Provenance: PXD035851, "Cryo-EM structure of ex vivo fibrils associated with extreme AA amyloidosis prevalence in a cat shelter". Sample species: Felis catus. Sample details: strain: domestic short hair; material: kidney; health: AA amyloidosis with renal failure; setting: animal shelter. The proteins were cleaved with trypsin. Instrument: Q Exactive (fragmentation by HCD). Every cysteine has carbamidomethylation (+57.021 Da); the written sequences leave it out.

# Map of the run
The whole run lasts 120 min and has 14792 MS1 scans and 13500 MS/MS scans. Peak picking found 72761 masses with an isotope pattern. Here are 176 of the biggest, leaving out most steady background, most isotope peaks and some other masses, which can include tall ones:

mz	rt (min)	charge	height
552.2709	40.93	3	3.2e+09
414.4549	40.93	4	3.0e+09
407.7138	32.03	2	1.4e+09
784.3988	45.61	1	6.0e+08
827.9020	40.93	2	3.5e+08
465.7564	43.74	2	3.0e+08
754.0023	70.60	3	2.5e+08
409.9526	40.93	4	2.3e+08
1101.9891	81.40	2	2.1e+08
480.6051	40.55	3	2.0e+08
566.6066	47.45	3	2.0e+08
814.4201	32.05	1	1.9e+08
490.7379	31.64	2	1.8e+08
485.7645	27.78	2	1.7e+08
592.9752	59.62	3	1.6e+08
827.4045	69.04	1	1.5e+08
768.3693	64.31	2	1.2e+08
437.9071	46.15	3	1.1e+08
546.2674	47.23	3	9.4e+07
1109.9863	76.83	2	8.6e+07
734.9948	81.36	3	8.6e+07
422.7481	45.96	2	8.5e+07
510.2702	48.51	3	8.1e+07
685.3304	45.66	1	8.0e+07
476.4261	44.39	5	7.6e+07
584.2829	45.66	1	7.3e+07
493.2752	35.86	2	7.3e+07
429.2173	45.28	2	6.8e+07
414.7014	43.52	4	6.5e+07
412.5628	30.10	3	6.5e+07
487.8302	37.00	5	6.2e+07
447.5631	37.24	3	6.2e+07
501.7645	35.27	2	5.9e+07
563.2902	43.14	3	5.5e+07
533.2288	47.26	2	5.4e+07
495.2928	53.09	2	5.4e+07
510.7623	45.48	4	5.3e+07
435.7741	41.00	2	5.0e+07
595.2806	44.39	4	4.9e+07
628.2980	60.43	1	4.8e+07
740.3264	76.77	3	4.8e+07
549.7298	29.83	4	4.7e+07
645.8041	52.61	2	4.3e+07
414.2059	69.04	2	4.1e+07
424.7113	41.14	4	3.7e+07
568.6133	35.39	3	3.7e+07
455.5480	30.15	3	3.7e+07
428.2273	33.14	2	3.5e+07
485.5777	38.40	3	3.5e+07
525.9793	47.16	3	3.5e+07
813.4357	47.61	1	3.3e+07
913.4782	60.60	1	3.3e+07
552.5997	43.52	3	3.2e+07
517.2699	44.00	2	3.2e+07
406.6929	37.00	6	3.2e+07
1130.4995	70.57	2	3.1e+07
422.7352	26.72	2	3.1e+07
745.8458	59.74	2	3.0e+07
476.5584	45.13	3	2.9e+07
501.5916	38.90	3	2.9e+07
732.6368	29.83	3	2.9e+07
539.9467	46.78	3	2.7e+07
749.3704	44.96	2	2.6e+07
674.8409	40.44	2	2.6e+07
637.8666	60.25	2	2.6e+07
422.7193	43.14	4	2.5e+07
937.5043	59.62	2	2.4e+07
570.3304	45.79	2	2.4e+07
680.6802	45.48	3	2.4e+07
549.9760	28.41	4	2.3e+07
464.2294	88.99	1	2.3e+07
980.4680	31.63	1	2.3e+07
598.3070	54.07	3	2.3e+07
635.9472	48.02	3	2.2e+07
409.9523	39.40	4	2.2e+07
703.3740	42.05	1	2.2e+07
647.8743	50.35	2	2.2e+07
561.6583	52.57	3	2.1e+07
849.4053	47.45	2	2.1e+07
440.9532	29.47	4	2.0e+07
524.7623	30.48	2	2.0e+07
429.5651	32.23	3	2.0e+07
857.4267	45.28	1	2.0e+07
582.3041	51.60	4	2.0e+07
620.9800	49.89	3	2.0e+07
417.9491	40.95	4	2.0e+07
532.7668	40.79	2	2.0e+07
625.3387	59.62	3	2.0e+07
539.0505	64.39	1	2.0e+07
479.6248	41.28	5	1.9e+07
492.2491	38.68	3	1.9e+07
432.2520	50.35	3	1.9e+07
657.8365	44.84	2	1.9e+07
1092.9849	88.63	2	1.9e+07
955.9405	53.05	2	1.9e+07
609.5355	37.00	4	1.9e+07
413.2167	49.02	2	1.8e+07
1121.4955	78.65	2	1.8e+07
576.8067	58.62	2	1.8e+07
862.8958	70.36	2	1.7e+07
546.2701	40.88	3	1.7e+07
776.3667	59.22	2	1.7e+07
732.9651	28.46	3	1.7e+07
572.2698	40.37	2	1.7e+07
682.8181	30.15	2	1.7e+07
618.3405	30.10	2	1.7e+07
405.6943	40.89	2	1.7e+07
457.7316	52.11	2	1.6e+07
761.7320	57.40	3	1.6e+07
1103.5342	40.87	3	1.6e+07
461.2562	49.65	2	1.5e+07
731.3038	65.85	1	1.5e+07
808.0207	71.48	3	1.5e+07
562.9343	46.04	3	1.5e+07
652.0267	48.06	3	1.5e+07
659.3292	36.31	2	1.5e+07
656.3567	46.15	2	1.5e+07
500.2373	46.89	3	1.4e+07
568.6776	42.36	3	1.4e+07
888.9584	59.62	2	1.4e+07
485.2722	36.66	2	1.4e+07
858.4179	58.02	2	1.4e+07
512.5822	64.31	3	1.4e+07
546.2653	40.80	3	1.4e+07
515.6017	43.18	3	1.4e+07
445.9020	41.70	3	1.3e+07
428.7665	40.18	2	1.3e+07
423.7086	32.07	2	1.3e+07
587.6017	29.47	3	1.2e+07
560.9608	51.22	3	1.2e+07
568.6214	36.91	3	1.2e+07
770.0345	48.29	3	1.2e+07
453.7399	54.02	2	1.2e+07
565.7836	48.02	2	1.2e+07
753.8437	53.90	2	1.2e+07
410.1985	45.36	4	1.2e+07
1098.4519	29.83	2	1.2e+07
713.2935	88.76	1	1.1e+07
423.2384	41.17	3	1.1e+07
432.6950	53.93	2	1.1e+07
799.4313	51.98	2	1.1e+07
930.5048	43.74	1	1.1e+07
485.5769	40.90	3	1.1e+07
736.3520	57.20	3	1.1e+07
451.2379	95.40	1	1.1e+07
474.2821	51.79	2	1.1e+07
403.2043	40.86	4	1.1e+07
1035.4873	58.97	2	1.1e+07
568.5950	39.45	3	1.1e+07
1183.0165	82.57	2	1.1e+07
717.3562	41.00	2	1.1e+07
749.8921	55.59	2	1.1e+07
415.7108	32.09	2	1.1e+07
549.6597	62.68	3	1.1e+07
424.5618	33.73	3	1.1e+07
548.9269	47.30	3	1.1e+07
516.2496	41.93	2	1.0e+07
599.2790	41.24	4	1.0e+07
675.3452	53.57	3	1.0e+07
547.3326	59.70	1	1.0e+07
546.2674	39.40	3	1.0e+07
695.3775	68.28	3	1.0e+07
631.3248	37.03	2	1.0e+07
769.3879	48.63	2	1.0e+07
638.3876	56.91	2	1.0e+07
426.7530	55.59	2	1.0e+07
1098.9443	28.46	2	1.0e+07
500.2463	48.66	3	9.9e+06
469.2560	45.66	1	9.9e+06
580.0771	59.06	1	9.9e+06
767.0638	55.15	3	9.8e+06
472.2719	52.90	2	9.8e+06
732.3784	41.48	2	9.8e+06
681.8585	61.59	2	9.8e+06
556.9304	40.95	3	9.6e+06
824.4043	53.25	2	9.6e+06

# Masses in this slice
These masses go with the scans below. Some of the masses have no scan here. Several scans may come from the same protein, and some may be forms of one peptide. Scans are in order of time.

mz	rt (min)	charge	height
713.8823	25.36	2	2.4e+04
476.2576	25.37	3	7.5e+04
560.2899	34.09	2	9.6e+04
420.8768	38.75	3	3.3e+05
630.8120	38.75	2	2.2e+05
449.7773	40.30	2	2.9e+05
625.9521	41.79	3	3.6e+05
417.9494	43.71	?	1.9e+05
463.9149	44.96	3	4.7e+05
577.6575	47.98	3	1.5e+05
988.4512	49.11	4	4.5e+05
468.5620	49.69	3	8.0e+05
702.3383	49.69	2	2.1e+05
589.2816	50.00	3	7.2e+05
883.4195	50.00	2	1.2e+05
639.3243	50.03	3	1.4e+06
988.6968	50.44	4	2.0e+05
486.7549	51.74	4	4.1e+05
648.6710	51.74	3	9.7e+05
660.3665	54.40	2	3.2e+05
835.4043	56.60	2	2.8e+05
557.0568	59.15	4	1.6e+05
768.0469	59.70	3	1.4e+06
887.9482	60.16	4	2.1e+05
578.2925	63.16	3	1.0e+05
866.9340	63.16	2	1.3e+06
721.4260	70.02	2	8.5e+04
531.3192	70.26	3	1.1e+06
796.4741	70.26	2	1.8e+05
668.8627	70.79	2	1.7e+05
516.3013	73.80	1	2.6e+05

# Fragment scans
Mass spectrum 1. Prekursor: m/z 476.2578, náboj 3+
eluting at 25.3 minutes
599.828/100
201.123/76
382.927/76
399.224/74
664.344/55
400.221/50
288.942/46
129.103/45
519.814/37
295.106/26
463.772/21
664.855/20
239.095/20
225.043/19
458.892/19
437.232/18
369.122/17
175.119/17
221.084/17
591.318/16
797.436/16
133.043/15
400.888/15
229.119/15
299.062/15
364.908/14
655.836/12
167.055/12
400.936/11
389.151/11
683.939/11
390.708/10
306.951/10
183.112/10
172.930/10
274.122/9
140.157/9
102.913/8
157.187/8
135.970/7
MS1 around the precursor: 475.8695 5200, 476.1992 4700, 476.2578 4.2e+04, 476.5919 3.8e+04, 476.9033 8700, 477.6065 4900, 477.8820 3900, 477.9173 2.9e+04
Proposed sequence: VECLKPGQPSRR
Probability: 90%
Other candidates: none in contention
Ion assignments: imm(C(cam)) = 133.043 | y1 = 175.119 | a2 = 201.123 | b2 = 229.119 | int CL = 274.122 | b3 = 389.151 | y7-NH3++ = 390.708 | y7++ = 399.224 | y10+++ = 400.221 | y9++ = 519.814 | y10-NH3++ = 591.318 | y10++ = 599.828 | y11-NH3++ = 655.836 | y11++ = 664.344 | y7 = 797.436

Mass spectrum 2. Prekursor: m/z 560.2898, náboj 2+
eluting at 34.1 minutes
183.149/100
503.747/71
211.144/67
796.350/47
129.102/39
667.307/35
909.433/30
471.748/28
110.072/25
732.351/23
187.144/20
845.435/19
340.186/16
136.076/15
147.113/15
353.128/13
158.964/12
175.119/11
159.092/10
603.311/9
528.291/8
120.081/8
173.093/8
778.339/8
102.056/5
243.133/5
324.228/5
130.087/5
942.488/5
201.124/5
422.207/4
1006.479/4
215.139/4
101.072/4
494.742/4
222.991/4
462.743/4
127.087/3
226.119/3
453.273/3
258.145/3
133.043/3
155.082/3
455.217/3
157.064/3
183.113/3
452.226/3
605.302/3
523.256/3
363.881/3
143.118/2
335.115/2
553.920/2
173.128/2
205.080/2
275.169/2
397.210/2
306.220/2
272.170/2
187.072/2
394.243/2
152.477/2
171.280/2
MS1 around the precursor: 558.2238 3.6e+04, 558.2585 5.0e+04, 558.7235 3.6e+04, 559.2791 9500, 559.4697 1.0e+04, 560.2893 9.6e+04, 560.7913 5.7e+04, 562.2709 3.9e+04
Proposed sequence: LPLEGSTM(ox)QK
Probability: 99%
Other candidates: none in contention
Ion assignments: imm(Q) = 101.072 | imm(E) = 102.056 | y1-H2O = 129.102 | y1-NH3 = 130.087 | y1 = 147.113 | a2 = 183.149 | int EG = 187.072 | b2 = 211.144 | int LE-CO = 215.139 | int LE = 243.133 | y2-NH3 = 258.145 | y2 = 275.169 | b3-H2O = 306.220 | b3 = 324.228 | int PLE = 340.186 | int PLEG = 397.210 | y3 = 422.207 | b4 = 453.273 | y8++ = 455.217 | y9-CH4SO++ = 471.748 | y9-H2O++ = 494.742 | y9++ = 503.747 | y4 = 523.256 | precursor-CH4SO++ = 528.291 | y6-CH4SO = 603.311 | y6 = 667.307 | y7-CH4SO = 732.351 | y7-H2O = 778.339 | y7 = 796.350 | y8-CH4SO = 845.435 | y8 = 909.433 | y9-CH4SO = 942.488 | y9 = 1006.479

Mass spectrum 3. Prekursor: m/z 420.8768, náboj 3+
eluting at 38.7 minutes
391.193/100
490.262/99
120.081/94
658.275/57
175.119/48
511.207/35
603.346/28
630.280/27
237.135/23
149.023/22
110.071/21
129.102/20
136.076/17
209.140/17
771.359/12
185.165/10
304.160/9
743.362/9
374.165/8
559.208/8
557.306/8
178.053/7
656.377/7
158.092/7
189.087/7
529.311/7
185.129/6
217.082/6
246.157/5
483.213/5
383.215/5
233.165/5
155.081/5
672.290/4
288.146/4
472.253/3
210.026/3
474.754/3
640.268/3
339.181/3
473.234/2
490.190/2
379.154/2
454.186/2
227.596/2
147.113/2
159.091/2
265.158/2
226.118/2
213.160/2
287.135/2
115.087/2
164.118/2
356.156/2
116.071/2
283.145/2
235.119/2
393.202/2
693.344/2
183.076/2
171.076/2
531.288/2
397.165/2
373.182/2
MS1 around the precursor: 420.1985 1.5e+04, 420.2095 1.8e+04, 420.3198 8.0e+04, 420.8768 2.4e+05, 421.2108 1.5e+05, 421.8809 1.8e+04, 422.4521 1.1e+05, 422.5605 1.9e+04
Proposed sequence: HVCGGFLVSER
Probability: 99%
Other candidates: none in contention
Ion assignments: imm(H) = 110.071 | imm(F) = 120.081 | y1-NH3 = 158.092 | y1 = 175.119 | int LV-CO = 185.165 | int SE-CO = 189.087 | a2 = 209.140 | int LV = 213.160 | int SE = 217.082 | b4++ = 227.596 | b2 = 237.135 | y2-NH3 = 287.135 | y2 = 304.160 | y3-H2O = 373.182 | y3-NH3 = 374.165 | b3-H2O = 379.154 | y3 = 391.193 | b3 = 397.165 | b4 = 454.186 | y4-H2O = 472.253 | y4-NH3 = 473.234 | a5 = 483.213 | y4 = 490.262 | b5 = 511.207 | y5 = 603.346 | a6 = 630.280 | b6-H2O = 640.268 | b6 = 658.275 | a7 = 743.362 | b7 = 771.359

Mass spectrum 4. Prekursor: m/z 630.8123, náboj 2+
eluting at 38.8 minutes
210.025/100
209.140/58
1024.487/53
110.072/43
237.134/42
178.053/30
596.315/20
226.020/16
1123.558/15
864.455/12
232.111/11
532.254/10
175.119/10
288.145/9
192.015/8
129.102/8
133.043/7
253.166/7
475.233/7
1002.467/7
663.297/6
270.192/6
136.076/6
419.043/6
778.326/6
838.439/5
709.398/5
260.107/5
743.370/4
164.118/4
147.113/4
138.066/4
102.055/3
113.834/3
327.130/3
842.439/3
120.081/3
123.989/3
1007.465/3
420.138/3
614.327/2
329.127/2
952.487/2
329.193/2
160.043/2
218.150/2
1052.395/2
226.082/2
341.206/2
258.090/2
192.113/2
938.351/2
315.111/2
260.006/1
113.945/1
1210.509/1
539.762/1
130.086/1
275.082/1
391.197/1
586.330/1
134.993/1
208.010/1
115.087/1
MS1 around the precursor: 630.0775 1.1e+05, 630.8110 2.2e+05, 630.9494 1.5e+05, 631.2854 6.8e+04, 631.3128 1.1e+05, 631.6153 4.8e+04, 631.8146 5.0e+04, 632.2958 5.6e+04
The same neutral mass as scan 3, at another charge and at about the same time. Recurring here: scan 3's b2, y1 and y3.
Proposed sequence: HVCGGFLVSER
Probability: 99%
Other candidates: none in contention
Ion assignments: imm(E) = 102.055 | imm(H) = 110.072 | imm(F) = 120.081 | imm(C(cam)) = 133.043 | y1 = 175.119 | a2 = 209.140 | int VC-CO = 232.111 | b2 = 237.134 | int VC = 260.107 | int CGG = 275.082 | y3 = 391.197 | y8 = 864.455 | y9-NH3 = 1007.465 | y9 = 1024.487 | y10 = 1123.558

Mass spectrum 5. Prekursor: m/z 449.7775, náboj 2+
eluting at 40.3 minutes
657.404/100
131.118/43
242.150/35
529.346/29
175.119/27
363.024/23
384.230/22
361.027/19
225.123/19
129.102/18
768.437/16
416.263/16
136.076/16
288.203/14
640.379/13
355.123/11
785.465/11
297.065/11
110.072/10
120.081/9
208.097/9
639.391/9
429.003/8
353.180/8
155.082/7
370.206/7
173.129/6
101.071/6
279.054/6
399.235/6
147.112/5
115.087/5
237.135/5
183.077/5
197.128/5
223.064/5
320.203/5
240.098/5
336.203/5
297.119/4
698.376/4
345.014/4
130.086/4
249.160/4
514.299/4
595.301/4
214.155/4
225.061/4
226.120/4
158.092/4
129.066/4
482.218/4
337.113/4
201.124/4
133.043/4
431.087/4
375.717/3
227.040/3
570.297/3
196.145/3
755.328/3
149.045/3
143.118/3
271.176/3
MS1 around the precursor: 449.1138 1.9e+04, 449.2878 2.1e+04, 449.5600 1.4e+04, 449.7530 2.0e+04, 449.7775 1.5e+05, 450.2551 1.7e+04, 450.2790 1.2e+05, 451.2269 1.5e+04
Proposed sequence: LQQLQLR
Probability: 90%
Other candidates: none in contention
Ion assignments: imm(Q) = 101.071 | y1-NH3 = 158.092 | y1 = 175.119 | a2 = 214.155 | b2-NH3 = 225.123 | b2 = 242.150 | y2-NH3 = 271.176 | y2 = 288.203 | b3-NH3 = 353.180 | b3 = 370.206 | y3-NH3 = 399.235 | y3 = 416.263 | y4 = 529.346 | y5-NH3 = 640.379 | y5 = 657.404 | y6-NH3 = 768.437 | y6 = 785.465

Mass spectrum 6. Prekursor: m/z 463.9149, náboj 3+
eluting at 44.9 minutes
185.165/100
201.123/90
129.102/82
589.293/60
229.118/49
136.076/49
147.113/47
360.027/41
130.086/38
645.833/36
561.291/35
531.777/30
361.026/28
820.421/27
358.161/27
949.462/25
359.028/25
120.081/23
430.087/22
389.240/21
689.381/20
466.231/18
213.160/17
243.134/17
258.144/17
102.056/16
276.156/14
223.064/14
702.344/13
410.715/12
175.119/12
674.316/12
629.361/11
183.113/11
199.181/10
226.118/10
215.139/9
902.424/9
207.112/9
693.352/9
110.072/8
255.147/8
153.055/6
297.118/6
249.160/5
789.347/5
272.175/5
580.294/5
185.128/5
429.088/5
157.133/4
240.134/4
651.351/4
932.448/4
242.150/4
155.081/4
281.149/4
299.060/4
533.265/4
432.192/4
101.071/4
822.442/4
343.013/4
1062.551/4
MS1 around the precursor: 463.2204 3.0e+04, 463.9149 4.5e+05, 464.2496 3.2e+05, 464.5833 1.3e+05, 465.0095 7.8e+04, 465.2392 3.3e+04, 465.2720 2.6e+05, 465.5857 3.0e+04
Proposed sequence: VLDLEMKGDIEK
Probability: 99%
Other candidates: none in contention
Ion assignments: imm(E) = 102.056 | y1-H2O = 129.102 | y1-NH3 = 130.086 | y1 = 147.113 | a2 = 185.165 | int LD-CO = 201.123 | b2 = 213.160 | int LE-CO = 215.139 | int LD = 229.118 | int LE = 243.134 | y2-H2O = 258.144 | y2 = 276.156 | y5++ = 281.149 | int DLE = 358.161 | y3 = 389.240 | y7++ = 410.715 | int MKGD = 432.192 | y8-H2O++ = 466.231 | y9++ = 531.777 | y5 = 561.291 | y10++ = 589.293 | y11++ = 645.833 | y6 = 689.381 | y7 = 820.421 | y8-NH3 = 932.448 | y8 = 949.462 | y9 = 1062.551

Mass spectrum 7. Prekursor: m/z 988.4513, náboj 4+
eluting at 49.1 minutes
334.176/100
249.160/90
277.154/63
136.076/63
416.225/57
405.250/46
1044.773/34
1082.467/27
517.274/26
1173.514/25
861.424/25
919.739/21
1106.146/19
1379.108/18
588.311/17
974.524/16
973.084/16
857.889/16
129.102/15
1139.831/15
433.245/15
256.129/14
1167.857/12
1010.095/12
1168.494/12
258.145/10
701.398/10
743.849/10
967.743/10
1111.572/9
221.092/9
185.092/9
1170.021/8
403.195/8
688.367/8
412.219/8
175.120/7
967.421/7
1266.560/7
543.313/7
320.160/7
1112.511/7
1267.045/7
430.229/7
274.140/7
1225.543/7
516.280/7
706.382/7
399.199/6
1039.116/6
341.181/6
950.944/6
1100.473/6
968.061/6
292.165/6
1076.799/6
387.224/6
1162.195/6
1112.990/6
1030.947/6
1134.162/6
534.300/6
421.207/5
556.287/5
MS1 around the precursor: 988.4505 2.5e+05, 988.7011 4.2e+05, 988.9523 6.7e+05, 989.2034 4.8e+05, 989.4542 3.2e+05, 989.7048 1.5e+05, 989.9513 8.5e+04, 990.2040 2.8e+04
Proposed sequence: LYGVTTALSQCPQGHNYCSVNNGGCTHLCLATPGSR
Probability: 99%
Other candidates: none in contention
Ion assignments: imm(Y) = 136.076 | y1 = 175.120 | int YG = 221.092 | a2 = 249.160 | int TPG = 256.129 | int GVT = 258.145 | int TTA = 274.140 | b2 = 277.154 | int YGV = 320.160 | b3 = 334.176 | int TTAL = 387.224 | y4-NH3 = 399.199 | a4 = 405.250 | y4 = 416.225 | int YGVT = 421.207 | b4 = 433.245 | b5-H2O = 516.280 | y5 = 517.274 | b5 = 534.300 | y10++ = 556.287 | y6 = 588.311 | b7-H2O = 688.367 | y7 = 701.398 | b7 = 706.382 | y14++ = 743.849 | y16++ = 857.889 | y8 = 861.424 | y25+++ = 919.739 | y18++ = 950.944 | y26+++ = 973.084 | y9 = 974.524 | y19++ = 1030.947 | y28+++ = 1044.773 | y29+++ = 1082.467 | y30+++ = 1106.146 | y10 = 1111.572 | y31+++ = 1139.831 | y32+++ = 1173.514 | y34+++ = 1225.543 | y23++ = 1266.560 | y25++ = 1379.108

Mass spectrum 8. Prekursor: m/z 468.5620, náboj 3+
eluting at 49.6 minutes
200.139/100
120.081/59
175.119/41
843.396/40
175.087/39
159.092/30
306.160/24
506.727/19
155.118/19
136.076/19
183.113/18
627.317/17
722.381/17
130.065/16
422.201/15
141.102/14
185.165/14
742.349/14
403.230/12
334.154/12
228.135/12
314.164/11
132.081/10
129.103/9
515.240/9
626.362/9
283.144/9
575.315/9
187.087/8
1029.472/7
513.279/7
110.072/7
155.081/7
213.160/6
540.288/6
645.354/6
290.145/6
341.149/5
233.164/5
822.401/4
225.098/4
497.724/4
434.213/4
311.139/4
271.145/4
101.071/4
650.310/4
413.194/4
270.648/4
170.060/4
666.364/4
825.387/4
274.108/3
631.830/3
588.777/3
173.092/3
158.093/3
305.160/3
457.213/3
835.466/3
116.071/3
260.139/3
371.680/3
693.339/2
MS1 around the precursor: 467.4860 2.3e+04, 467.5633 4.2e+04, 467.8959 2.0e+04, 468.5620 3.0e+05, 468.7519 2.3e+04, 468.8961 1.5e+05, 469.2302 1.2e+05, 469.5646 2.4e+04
Proposed sequence: NIFWTDSHLDR
Probability: 99%
Other candidates: none in contention
Ion assignments: imm(H) = 110.072 | imm(F) = 120.081 | y1-NH3 = 158.093 | imm(W) = 159.092 | y1 = 175.119 | a2 = 200.139 | int SH = 225.098 | b2 = 228.135 | y4++ = 270.648 | y2 = 290.145 | y5-H2O++ = 305.160 | int FW-CO = 306.160 | y5++ = 314.164 | int FW = 334.154 | y6++ = 371.680 | y3 = 403.230 | y7-H2O++ = 413.194 | y7++ = 422.201 | y8-NH3++ = 506.727 | y8++ = 515.240 | y4 = 540.288 | y9++ = 588.777 | y5 = 627.317 | y6 = 742.349 | y7-H2O = 825.387 | y7 = 843.396 | y8 = 1029.472

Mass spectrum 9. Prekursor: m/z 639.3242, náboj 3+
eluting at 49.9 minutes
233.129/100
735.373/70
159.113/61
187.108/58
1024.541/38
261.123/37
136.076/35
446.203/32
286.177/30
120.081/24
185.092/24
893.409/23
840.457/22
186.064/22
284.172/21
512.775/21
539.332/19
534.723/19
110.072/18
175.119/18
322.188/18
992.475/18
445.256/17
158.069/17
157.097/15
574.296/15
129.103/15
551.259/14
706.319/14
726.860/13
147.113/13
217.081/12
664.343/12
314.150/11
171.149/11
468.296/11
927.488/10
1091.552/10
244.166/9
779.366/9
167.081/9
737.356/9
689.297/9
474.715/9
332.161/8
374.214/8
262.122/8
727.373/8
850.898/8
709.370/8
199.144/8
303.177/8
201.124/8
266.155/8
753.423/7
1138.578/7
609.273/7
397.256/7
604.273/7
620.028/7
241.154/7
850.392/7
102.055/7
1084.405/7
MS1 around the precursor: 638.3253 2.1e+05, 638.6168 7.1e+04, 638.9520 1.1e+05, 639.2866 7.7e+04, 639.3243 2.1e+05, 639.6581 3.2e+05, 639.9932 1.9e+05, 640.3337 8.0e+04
Proposed sequence: VSPYPSFNPSSDVAALHK
Probability: 99%
Other candidates: none in contention
Ion assignments: imm(H) = 110.072 | imm(F) = 120.081 | y1-H2O = 129.103 | imm(Y) = 136.076 | y1 = 147.113 | int SP-CO = 157.097 | a2 = 159.113 | int SP-H2O = 167.081 | int SP = 185.092 | b2 = 187.108 | int PY-CO = 233.129 | int PY = 261.123 | y2 = 284.172 | int PSF-H2O = 314.150 | int ALH = 322.188 | int PSF = 332.161 | y3 = 397.256 | int PSFN = 446.203 | y4 = 468.296 | y10++ = 512.775 | y5 = 539.332 | int PYPSFN = 706.319 | y14-NH3++ = 726.860 | y14++ = 735.373 | y7 = 753.423 | y8 = 840.457 | y9 = 927.488 | y10 = 1024.541 | y11 = 1138.578

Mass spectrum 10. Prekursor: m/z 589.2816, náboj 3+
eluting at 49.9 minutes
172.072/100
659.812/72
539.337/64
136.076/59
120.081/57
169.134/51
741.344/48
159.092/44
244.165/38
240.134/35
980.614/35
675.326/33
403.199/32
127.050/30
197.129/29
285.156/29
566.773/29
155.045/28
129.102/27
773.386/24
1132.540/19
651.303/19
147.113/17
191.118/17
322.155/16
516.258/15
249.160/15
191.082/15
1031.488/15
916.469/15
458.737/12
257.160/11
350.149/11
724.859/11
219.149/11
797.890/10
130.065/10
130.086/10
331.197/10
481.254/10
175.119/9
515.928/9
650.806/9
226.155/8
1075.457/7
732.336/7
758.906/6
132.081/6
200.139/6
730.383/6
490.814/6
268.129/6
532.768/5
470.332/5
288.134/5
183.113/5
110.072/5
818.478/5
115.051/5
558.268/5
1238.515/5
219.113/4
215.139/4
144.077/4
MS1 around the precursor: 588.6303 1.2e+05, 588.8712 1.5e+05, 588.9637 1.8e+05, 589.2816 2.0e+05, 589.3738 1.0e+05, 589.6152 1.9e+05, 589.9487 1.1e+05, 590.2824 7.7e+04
Proposed sequence: GNLYWTDWNRESPK
Probability: 99%
Other candidates: none in contention
Ion assignments: y1-H2O = 129.102 | y1-NH3 = 130.086 | imm(Y) = 136.076 | a2 = 144.077 | y1 = 147.113 | b2-NH3 = 155.045 | imm(W) = 159.092 | b2 = 172.072 | y2-H2O = 226.155 | y2 = 244.165 | a3 = 257.160 | b3-NH3 = 268.129 | b3 = 285.156 | int WT = 288.134 | int YW-CO = 322.155 | y3 = 331.197 | int YW = 350.149 | y7++ = 458.737 | y9++ = 566.773 | y10-H2O++ = 650.806 | y10-NH3++ = 651.303 | y10++ = 659.812 | y6 = 730.383 | y11-H2O++ = 732.336 | y11++ = 741.344 | y12++ = 797.890 | y7 = 916.469 | y8 = 1031.488 | y9 = 1132.540

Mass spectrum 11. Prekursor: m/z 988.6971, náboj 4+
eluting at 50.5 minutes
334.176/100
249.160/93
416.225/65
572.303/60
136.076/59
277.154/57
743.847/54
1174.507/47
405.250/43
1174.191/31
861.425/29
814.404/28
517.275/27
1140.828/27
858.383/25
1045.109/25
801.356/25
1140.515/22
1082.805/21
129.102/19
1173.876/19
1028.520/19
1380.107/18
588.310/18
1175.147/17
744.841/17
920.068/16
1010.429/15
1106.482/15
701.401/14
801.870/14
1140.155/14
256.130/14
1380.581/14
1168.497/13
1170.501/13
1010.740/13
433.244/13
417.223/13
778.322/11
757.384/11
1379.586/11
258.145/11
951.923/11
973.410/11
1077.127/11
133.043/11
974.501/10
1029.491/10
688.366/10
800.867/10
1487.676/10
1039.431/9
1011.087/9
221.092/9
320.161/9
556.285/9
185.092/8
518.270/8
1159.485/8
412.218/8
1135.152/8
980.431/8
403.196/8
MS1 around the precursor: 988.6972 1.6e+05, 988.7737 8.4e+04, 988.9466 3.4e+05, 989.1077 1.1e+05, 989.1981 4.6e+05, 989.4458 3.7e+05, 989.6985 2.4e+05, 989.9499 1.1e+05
Relative to scan 7, this peptide measures about 0.98 Da heavier. Shared peaks include scan 7's b3, b4, y4, y5, y6, y8, y10++ and y14++. Shifted by that mass, divided by the ion's charge: scan 7's y16++ to 858.383, y25++ to 1379.586, y25+++ to 920.068, y26+++ to 973.410, y28+++ to 1045.109.
Proposed sequence: LYGVTTALSQCPQGHNYCSVNN(deam)GGCTHLCLATPGSR
Probability: 80%
Other candidates: LYGVTTALSQCPQGHNYCSVN(deam)NGGCTHLCLATPGSR 15%
Ion assignments, assuming the first: imm(C(cam)) = 133.043 | imm(Y) = 136.076 | int YG = 221.092 | a2 = 249.160 | int TPG = 256.130 | int GVT = 258.145 | b2 = 277.154 | int YGV = 320.161 | b3 = 334.176 | a4 = 405.250 | y4 = 416.225 | b4 = 433.244 | y5 = 517.275 | y10++ = 556.285 | y6 = 588.310 | b7-H2O = 688.366 | y14++ = 743.847 | y15++ = 801.356 | y16++ = 858.383 | y8 = 861.425 | y25+++ = 920.068 | y26+++ = 973.410 | y9 = 974.501 | y28+++ = 1045.109 | y29+++ = 1082.805 | y30+++ = 1106.482 | y31+++ = 1140.155 | y25++ = 1379.586

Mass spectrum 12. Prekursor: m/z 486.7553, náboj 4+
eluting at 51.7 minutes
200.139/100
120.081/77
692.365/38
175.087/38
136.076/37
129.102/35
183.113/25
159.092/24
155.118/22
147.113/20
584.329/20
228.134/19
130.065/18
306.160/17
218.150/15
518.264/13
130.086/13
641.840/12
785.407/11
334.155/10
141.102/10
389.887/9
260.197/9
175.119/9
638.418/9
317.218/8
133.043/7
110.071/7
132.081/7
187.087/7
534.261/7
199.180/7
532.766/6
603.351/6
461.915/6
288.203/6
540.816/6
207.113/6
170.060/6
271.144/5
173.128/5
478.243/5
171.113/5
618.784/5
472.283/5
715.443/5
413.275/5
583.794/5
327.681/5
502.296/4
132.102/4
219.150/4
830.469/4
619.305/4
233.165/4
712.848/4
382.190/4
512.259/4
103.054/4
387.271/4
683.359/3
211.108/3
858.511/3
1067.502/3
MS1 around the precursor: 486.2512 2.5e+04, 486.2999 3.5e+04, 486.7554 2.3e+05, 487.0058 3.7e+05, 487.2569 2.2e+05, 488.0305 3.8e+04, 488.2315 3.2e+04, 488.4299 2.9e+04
Compared with scan 8, this peptide measures about 540.33 Da heavier. The peaks in common include scan 8's b2. Shifted by that mass, divided by the ion's charge: that scan's y1 to 715.443 (y6 here), y2 to 830.469 (y7 here), y4++ to 540.816 (y9++ here), y5++ to 584.329 (y10++ here), y6++ to 641.840 (y11++ here).
Proposed sequence: NIFWTDSHLDRIEVAK
Probability: 99%
Other candidates: none in contention
Ion assignments: imm(H) = 110.071 | imm(F) = 120.081 | y1-H2O = 129.102 | y1-NH3 = 130.086 | y1 = 147.113 | imm(W) = 159.092 | int VA = 171.113 | a2 = 200.139 | b2-NH3 = 211.108 | y2 = 218.150 | b2 = 228.134 | int FW-CO = 306.160 | y3 = 317.218 | int FW = 334.155 | y10+++ = 389.887 | y12+++ = 461.915 | y8++ = 472.283 | y9++ = 540.816 | y10++ = 584.329 | y11++ = 641.840 | y12-H2O++ = 683.359 | y12++ = 692.365 | y6 = 715.443 | y13++ = 785.407 | y7 = 830.469

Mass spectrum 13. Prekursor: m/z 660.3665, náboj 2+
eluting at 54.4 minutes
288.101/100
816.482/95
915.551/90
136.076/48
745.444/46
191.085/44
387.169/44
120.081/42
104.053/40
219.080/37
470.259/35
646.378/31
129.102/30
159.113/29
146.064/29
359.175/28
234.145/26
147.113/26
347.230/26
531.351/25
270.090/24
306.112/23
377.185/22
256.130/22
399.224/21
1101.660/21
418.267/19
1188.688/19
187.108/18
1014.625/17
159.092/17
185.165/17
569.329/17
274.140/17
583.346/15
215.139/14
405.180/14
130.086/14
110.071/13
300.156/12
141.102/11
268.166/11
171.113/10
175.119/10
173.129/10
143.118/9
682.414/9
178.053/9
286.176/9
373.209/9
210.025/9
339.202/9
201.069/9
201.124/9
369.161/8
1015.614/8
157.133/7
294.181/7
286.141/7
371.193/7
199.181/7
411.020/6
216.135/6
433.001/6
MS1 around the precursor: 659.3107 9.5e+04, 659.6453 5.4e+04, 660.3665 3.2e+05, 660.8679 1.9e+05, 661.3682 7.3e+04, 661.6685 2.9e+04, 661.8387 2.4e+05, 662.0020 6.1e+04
Proposed sequence: MSSVVAVDLAISK
Probability: 99%
Other candidates: none in contention
Ion assignments: imm(M) = 104.053 | y1-H2O = 129.102 | y1-NH3 = 130.086 | int VA-CO = 143.118 | y1 = 147.113 | int SV-CO = 159.113 | int VA = 171.113 | int IS-CO = 173.129 | int SV = 187.108 | a2 = 191.085 | b2-H2O = 201.069 | int IS = 201.124 | y2-H2O = 216.135 | b2 = 219.080 | y2 = 234.145 | int SSV-H2O = 256.130 | int SVV-H2O = 268.166 | int SSV = 274.140 | int AVD = 286.141 | int SVV = 286.176 | b3-H2O = 288.101 | int DLA = 300.156 | b3 = 306.112 | y3 = 347.230 | int SSVV = 373.209 | a4 = 377.185 | b4-H2O = 387.169 | int AVDL = 399.224 | b4 = 405.180 | y4 = 418.267 | y5 = 531.351 | y6 = 646.378 | y7 = 745.444 | y8 = 816.482 | y9 = 915.551 | y10 = 1014.625 | y11 = 1101.660 | y12 = 1188.688

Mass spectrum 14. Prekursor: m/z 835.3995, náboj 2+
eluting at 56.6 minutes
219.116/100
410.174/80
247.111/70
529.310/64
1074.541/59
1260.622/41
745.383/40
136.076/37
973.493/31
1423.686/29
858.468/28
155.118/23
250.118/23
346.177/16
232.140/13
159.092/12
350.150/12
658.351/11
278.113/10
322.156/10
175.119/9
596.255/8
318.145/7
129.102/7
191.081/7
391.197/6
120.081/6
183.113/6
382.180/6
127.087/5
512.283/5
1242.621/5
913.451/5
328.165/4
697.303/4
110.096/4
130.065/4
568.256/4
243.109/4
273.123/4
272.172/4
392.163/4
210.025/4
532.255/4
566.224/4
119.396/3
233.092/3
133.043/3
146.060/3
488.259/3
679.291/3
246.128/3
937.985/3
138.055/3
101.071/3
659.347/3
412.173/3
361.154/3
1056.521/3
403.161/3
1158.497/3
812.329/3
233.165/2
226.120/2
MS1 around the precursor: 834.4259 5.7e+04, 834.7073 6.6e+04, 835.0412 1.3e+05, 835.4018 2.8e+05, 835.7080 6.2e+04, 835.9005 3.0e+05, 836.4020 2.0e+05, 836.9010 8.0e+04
Proposed sequence: M(ox)VYWTDISEPSIGR
Probability: 99%
Other candidates: none in contention
Ion assignments: imm(Y) = 136.076 | imm(W) = 159.092 | y1 = 175.119 | b2-CH4SO = 183.113 | a2 = 219.116 | y2 = 232.140 | b2 = 247.111 | int YW-CO = 322.156 | b3-CH4SO = 346.177 | int YW = 350.150 | a3 = 382.180 | b3-H2O = 392.163 | int WTD = 403.161 | b3 = 410.174 | y5-NH3 = 512.283 | y5 = 529.310 | b4-CH4SO = 532.255 | int YWTD = 566.224 | a4 = 568.256 | b4 = 596.255 | y6 = 658.351 | b5-H2O = 679.291 | b5 = 697.303 | y7 = 745.383 | b6 = 812.329 | y8 = 858.468 | y9 = 973.493 | y10 = 1074.541 | y11-H2O = 1242.621 | y11 = 1260.622 | y12 = 1423.686

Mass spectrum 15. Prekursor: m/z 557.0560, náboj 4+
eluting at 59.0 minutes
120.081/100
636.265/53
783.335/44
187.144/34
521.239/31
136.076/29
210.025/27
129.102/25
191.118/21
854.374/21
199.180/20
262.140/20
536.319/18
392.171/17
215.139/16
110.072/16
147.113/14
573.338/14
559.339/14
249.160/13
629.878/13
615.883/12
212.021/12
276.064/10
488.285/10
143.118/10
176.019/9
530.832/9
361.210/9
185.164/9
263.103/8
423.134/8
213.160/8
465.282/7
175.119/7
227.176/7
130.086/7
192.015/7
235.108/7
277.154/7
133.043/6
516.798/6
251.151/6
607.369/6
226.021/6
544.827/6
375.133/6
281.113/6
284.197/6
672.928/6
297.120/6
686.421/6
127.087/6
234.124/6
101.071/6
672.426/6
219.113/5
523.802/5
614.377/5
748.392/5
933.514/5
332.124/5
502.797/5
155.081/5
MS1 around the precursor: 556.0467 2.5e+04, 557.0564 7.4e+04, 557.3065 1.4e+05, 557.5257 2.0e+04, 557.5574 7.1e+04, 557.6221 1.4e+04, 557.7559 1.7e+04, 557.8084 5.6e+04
Proposed sequence: TLLHAPDKVIIGLAFDCVDK
Probability: 99%
Other candidates: none in contention
Ion assignments: imm(H) = 110.072 | imm(F) = 120.081 | y1-H2O = 129.102 | y1-NH3 = 130.086 | imm(C(cam)) = 133.043 | y1 = 147.113 | int VI-CO = 185.164 | a2 = 187.144 | int AF-CO = 191.118 | int LL-CO = 199.180 | int VI = 213.160 | b2 = 215.139 | int AF = 219.113 | int LL = 227.176 | int FD-CO = 235.108 | int LH = 251.151 | y2 = 262.140 | int FD = 263.103 | int DC = 276.064 | int IIG = 284.197 | y3 = 361.210 | int DCV = 375.133 | y6++ = 392.171 | int FDC = 423.134 | b4 = 465.282 | b9++ = 488.285 | y4 = 521.239 | b5 = 536.319 | b10++ = 544.827 | b12++ = 629.878 | y5 = 636.265 | b13++ = 686.421 | b7 = 748.392 | y6 = 783.335 | y7 = 854.374

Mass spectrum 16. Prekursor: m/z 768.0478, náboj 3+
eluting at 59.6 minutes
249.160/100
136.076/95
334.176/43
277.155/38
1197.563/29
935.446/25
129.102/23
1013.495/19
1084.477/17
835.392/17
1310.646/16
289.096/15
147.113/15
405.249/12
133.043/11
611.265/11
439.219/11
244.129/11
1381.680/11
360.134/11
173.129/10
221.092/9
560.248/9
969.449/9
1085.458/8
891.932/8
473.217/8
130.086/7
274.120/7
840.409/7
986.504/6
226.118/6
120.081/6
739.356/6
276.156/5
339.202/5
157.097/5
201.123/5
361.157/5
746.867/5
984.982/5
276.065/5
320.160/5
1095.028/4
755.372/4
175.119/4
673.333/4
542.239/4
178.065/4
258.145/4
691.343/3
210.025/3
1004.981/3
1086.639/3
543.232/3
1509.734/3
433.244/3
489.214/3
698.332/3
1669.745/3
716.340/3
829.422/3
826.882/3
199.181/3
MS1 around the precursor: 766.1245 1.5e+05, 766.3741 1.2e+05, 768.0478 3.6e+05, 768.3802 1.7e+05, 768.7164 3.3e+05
Proposed sequence: LYGVSLCQAILDETKGDYEK
Probability: 99%
Other candidates: none in contention
Ion assignments: y1-H2O = 129.102 | y1-NH3 = 130.086 | imm(C(cam)) = 133.043 | imm(Y) = 136.076 | y1 = 147.113 | int GV = 157.097 | int SL-CO = 173.129 | int SL = 201.123 | int YG = 221.092 | int GVS-H2O = 226.118 | int GVS = 244.129 | a2 = 249.160 | y2-H2O = 258.145 | int LC = 274.120 | y2 = 276.156 | b2 = 277.155 | int CQ = 289.096 | int YGV = 320.160 | b3 = 334.176 | int CQA = 360.134 | a4 = 405.249 | b4 = 433.244 | y3 = 439.219 | int LCQA = 473.217 | int SLCQ = 489.214 | y5 = 611.265 | y12++ = 691.343 | y6 = 739.356 | y13-NH3++ = 746.867 | y13++ = 755.372 | y14-NH3++ = 826.882 | y14++ = 835.392 | y7 = 840.409 | y15++ = 891.932 | y16++ = 935.446 | y8 = 969.449 | y17++ = 984.982 | b18-H2O++ = 1004.981 | y18++ = 1013.495 | y9 = 1084.477 | y19++ = 1095.028 | y10 = 1197.563 | y11 = 1310.646 | y12 = 1381.680 | y13 = 1509.734

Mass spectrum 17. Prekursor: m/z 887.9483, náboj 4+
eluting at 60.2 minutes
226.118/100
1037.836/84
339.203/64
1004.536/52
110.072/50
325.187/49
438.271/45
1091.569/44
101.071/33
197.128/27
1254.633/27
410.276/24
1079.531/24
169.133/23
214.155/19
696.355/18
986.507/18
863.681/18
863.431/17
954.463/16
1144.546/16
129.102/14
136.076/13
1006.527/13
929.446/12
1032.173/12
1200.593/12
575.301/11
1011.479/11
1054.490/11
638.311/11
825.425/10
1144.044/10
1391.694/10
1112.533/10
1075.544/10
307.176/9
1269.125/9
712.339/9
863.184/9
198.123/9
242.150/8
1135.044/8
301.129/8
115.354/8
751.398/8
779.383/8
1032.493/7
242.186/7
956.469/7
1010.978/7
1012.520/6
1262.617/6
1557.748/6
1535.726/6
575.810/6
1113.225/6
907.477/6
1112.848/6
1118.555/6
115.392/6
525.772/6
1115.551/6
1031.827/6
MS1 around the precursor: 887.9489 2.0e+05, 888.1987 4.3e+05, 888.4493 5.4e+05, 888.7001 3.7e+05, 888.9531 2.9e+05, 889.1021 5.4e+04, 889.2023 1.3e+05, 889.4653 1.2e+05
Proposed sequence: VPQIPFGSSVHIEPYTELYHYSPGVITSSSTR
Probability: 90%
Other candidates: none in contention
Ion assignments: imm(Q) = 101.071 | imm(H) = 110.072 | imm(Y) = 136.076 | a2 = 169.133 | b2 = 197.128 | int PQ-CO = 198.123 | int QI-CO = 214.155 | int PQ = 226.118 | int QI = 242.150 | int YH = 301.129 | b3-H2O = 307.176 | b3 = 325.187 | int PQI = 339.203 | a4 = 410.276 | b4 = 438.271 | b11++ = 575.301 | y6 = 638.311 | y13++ = 696.355 | y7 = 751.398 | y15-H2O++ = 825.425 | y31++++ = 863.184 | y31++++ isotope = 863.431 | y31++++ 2nd isotope = 863.681 | y9 = 907.477 | y26+++ = 956.469 | y10 = 1004.536 | y28+++ = 1037.836 | y29+++ = 1075.544 | b19++ = 1079.531 | y11 = 1091.569 | y20-H2O++ = 1135.044 | y20++ = 1144.044 | y20++ isotope = 1144.546 | y21++ = 1200.593 | y12 = 1254.633 | y22++ = 1269.125 | y13 = 1391.694

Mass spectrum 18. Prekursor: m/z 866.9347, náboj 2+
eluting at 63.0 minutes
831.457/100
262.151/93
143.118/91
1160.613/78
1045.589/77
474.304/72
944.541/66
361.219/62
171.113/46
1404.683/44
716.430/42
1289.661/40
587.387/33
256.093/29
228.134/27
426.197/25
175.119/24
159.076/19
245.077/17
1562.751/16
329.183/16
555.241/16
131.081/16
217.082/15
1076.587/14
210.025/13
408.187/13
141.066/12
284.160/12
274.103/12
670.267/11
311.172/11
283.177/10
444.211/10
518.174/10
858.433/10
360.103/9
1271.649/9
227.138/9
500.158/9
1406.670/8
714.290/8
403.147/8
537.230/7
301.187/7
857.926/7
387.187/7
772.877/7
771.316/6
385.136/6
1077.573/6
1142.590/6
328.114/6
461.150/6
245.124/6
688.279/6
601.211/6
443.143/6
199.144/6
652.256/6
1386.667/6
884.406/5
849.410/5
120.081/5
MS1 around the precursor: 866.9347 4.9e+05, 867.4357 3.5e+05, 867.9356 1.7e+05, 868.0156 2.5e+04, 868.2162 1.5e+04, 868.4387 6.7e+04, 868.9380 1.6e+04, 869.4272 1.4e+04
Proposed sequence: GLGTDEDTLDEILVSR
Probability: 99%
Other candidates: none in contention
Ion assignments: int GT-CO = 131.081 | int GT-H2O = 141.066 | a2 = 143.118 | int GT = 159.076 | b2 = 171.113 | y1 = 175.119 | int TD = 217.082 | b3 = 228.134 | int DE = 245.077 | y2-NH3 = 245.124 | int GTD-H2O = 256.093 | y2 = 262.151 | int GTD = 274.103 | a4 = 301.187 | b4-H2O = 311.172 | b4 = 329.183 | int DED = 360.103 | y3 = 361.219 | int LGTD = 387.187 | int GTDE = 403.147 | b5-H2O = 426.197 | b5 = 444.211 | int TDED = 461.150 | y4 = 474.304 | b6-H2O = 555.241 | y5 = 587.387 | b7-H2O = 670.267 | b7 = 688.279 | y6 = 716.430 | b8-H2O = 771.316 | y14-H2O++ = 772.877 | y7 = 831.457 | precursor-H2O++ = 857.926 | precursor-H2O++ isotope = 858.433 | b9-H2O = 884.406 | y8 = 944.541 | y9 = 1045.589 | y10 = 1160.613 | y11-H2O = 1271.649 | y11 = 1289.661 | y12-H2O = 1386.667 | y12 = 1404.683 | y14 = 1562.751

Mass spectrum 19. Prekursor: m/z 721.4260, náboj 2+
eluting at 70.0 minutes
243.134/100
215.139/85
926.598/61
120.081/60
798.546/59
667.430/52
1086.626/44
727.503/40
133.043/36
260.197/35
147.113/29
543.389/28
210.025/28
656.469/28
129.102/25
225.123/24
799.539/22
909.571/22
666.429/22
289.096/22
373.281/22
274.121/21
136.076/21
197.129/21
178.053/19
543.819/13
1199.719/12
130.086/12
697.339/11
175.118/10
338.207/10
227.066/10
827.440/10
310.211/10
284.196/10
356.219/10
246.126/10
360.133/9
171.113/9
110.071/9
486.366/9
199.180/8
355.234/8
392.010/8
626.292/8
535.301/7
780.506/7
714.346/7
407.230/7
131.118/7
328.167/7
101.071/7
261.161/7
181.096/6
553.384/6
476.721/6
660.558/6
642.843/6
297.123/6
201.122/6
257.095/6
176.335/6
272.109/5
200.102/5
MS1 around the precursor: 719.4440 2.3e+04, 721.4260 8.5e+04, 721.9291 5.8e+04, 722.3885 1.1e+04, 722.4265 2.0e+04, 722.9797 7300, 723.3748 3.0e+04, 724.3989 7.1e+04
Proposed sequence: ELLCQAALGLILK
Probability: 99%
Other candidates: none in contention
Ion assignments: imm(Q) = 101.071 | y1-H2O = 129.102 | y1-NH3 = 130.086 | imm(C(cam)) = 133.043 | y1 = 147.113 | int LG = 171.113 | int QA = 200.102 | a2 = 215.139 | b2-H2O = 225.123 | b2 = 243.134 | int LC-CO = 246.126 | y2 = 260.197 | int LC = 274.121 | int LGL = 284.196 | int CQ = 289.096 | b3-H2O = 338.207 | int ALGL = 355.234 | b3 = 356.219 | int CQA = 360.133 | y3 = 373.281 | y4 = 486.366 | y10-NH3++ = 535.301 | y5 = 543.389 | y10++ = 543.819 | b5-H2O = 626.292 | y6 = 656.469 | b6-H2O = 697.339 | y7 = 727.503 | y8 = 798.546 | y9-NH3 = 909.571 | y9 = 926.598 | y10 = 1086.626 | y11 = 1199.719

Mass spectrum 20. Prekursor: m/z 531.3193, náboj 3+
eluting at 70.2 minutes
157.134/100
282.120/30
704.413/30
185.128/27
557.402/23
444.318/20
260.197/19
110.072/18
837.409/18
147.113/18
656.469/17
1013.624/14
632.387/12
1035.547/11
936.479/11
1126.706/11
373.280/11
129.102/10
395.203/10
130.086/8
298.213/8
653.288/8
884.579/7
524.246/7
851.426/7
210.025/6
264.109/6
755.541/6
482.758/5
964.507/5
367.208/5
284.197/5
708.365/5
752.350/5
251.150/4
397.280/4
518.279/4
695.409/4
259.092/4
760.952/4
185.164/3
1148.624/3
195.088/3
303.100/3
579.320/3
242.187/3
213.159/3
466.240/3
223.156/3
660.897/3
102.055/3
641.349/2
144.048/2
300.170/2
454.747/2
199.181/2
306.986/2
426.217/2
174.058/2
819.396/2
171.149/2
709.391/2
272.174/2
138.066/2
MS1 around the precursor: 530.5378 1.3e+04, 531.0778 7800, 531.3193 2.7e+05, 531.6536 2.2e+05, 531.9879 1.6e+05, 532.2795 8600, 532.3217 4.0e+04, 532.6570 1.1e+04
Proposed sequence: ALSGHLEEVVLALLK
Probability: 99%
Other candidates: none in contention
Ion assignments: imm(E) = 102.055 | imm(H) = 110.072 | y1-H2O = 129.102 | y1-NH3 = 130.086 | y1 = 147.113 | a2 = 157.134 | b2 = 185.128 | int VL-CO = 185.164 | int GH = 195.088 | int VL = 213.159 | int HL-CO = 223.156 | y2-H2O = 242.187 | int HL = 251.150 | int EE = 259.092 | y2 = 260.197 | int SGH-H2O = 264.109 | int SGH = 282.120 | int VLA = 284.197 | int LAL = 298.213 | y3 = 373.280 | int LSGH = 395.203 | int VLAL = 397.280 | y4 = 444.318 | b5 = 466.240 | b10++ = 518.279 | y5 = 557.402 | b6 = 579.320 | y11++ = 632.387 | y6 = 656.469 | y12++ = 660.897 | y13-H2O++ = 695.409 | y13++ = 704.413 | b7 = 708.365 | y7 = 755.541 | y14++ = 760.952 | b8-H2O = 819.396 | b8 = 837.409 | y8 = 884.579 | b9 = 936.479 | y9 = 1013.624 | b10 = 1035.547 | y10 = 1126.706 | b11 = 1148.624

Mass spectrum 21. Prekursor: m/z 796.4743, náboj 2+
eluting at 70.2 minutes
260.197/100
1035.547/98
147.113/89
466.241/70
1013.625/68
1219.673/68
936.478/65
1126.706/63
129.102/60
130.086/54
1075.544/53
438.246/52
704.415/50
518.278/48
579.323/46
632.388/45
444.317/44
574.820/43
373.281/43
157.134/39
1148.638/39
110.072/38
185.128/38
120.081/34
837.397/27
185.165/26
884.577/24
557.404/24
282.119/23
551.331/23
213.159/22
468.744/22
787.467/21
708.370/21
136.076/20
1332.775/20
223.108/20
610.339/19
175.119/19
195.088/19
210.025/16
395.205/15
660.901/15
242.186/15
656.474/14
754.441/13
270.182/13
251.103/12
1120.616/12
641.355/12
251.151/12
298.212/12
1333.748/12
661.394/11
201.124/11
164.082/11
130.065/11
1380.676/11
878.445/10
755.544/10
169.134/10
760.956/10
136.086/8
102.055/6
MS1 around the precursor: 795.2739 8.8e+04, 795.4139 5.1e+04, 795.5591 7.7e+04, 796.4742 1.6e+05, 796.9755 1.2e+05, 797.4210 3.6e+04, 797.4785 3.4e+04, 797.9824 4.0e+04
The same neutral mass as scan 20, in a different charge state and at about the same time. Recurring here: scan 20's y7, y8, y9, y10, y11++, y12++, y13++ and y14++.
Proposed sequence: ALSGHLEEVVLALLK
Probability: 99%
Other candidates: none in contention
Ion assignments: imm(E) = 102.055 | imm(H) = 110.072 | y1-H2O = 129.102 | y1-NH3 = 130.086 | y1 = 147.113 | a2 = 157.134 | b2 = 185.128 | int VL-CO = 185.165 | int GH = 195.088 | int LS = 201.124 | int VL = 213.159 | y2-H2O = 242.186 | int HL = 251.151 | y2 = 260.197 | int SGH = 282.119 | int LAL = 298.212 | y3 = 373.281 | int LSGH = 395.205 | a5 = 438.246 | y4 = 444.317 | b5 = 466.241 | b9++ = 468.744 | b10++ = 518.278 | a6 = 551.331 | y5 = 557.404 | b11++ = 574.820 | b6 = 579.323 | b12++ = 610.339 | y11++ = 632.388 | y6 = 656.474 | y12++ = 660.901 | y13++ = 704.415 | b7 = 708.370 | y7 = 755.544 | y14++ = 760.956 | precursor-H2O++ = 787.467 | y8 = 884.577 | b9 = 936.478 | y9 = 1013.625 | b10 = 1035.547 | y10 = 1126.706 | b11 = 1148.638 | b12 = 1219.673

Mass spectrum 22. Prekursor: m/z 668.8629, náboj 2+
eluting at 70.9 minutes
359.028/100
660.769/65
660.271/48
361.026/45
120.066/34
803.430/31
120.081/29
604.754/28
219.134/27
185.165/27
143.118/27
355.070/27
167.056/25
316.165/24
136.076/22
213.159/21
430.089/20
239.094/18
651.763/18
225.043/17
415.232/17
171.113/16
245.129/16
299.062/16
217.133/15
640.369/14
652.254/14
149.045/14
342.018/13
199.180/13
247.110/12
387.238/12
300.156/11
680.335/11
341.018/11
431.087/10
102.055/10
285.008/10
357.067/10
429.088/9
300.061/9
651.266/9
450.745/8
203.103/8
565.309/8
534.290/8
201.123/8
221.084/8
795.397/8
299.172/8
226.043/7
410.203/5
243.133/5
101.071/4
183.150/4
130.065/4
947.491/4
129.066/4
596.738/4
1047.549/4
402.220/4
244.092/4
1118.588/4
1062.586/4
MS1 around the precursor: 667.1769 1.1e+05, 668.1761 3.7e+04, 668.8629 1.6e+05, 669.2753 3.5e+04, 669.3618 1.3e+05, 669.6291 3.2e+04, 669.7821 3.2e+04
Proposed sequence: VLEGLQYPFAVT
Probability: 99%
Other candidates: none in contention
Ion assignments: imm(Q) = 101.071 | y1-H2O = 102.055 | y1 = 120.066 | imm(F) = 120.081 | imm(Y) = 136.076 | a2 = 185.165 | y2-H2O = 201.123 | b2 = 213.159 | y2 = 219.134 | int GLQ = 299.172 | int LEG = 300.156 | int PFA = 316.165 | int PFAV = 415.232 | y5 = 534.290 | b6 = 640.369 | b7 = 803.430 | b9 = 1047.549 | b10 = 1118.588

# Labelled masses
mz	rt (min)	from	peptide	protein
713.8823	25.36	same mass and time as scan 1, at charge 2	VECLKPGQPSRR	NID1
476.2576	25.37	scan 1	VECLKPGQPSRR	NID1
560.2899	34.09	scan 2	LPLEGSTM(ox)QK	NID1
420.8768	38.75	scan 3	HVCGGFLVSER	MPP2
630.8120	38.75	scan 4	HVCGGFLVSER	MPP2
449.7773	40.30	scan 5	LQQLQLR	MPP2
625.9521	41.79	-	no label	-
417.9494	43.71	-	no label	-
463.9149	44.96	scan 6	VLDLEMKGDIEK	ANXA1
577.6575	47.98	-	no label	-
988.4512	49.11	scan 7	LYGVTTALSQCPQGHNYCSVNNGGCTHLCLATPGSR	NID1
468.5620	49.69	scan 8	NIFWTDSHLDR	NID1
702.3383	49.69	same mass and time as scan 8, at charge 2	NIFWTDSHLDR	NID1
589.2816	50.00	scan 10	GNLYWTDWNRESPK	NID1
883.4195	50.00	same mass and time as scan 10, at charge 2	GNLYWTDWNRESPK	NID1
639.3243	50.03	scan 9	VSPYPSFNPSSDVAALHK	ANXA1
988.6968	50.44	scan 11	LYGVTTALSQCPQGHNYCSVNN(deam)GGCTHLCLATPGSR (site uncertain)	NID1
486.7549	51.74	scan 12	NIFWTDSHLDRIEVAK	NID1
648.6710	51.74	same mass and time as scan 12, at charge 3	NIFWTDSHLDRIEVAK	NID1
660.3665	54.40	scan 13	MSSVVAVDLAISK	NID1
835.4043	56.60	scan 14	M(ox)VYWTDISEPSIGR	NID1
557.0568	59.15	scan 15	TLLHAPDKVIIGLAFDCVDK	NID1
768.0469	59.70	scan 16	LYGVSLCQAILDETKGDYEK	ANXA1
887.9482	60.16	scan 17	VPQIPFGSSVHIEPYTELYHYSPGVITSSSTR	NID1
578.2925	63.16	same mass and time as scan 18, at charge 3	GLGTDEDTLDEILVSR	ANXA1
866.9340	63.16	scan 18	GLGTDEDTLDEILVSR	ANXA1
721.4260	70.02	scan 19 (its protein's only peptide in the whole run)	ELLCQAALGLILK	MCCC1 (rests on one peptide)
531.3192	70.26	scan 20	ALSGHLEEVVLALLK	ANXA1
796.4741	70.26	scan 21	ALSGHLEEVVLALLK	ANXA1
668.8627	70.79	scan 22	VLEGLQYPFAVT	NID1
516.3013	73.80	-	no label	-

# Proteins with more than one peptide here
- Scans 1, 2, 7, 8, 10, 11, 12, 13, 14, 15, 17 and 22: 11 peptides of Nidogen 1 (NID1, A0ABI7YUA3). These scans cover residues 556-587, 954-963, 968-1001, 1031-1046, 1073-1086, 1130-1141, 1143-1154, 1167-1179 and 1192-1227 of its 1244 residues.
- Scans 3, 4 and 5: 2 peptides of Complement factor D (MPP2, A0ABI8A739). These scans cover residues 50-60 and 167-173 of its 396 residues.
- Scans 6, 9, 16, 18, 20 and 21: 5 peptides of Annexin (ANXA1, A0ABI7YAP7). These scans cover residues 55-72, 118-132, 148-163, 270-281 and 337-356 of its 364 residues.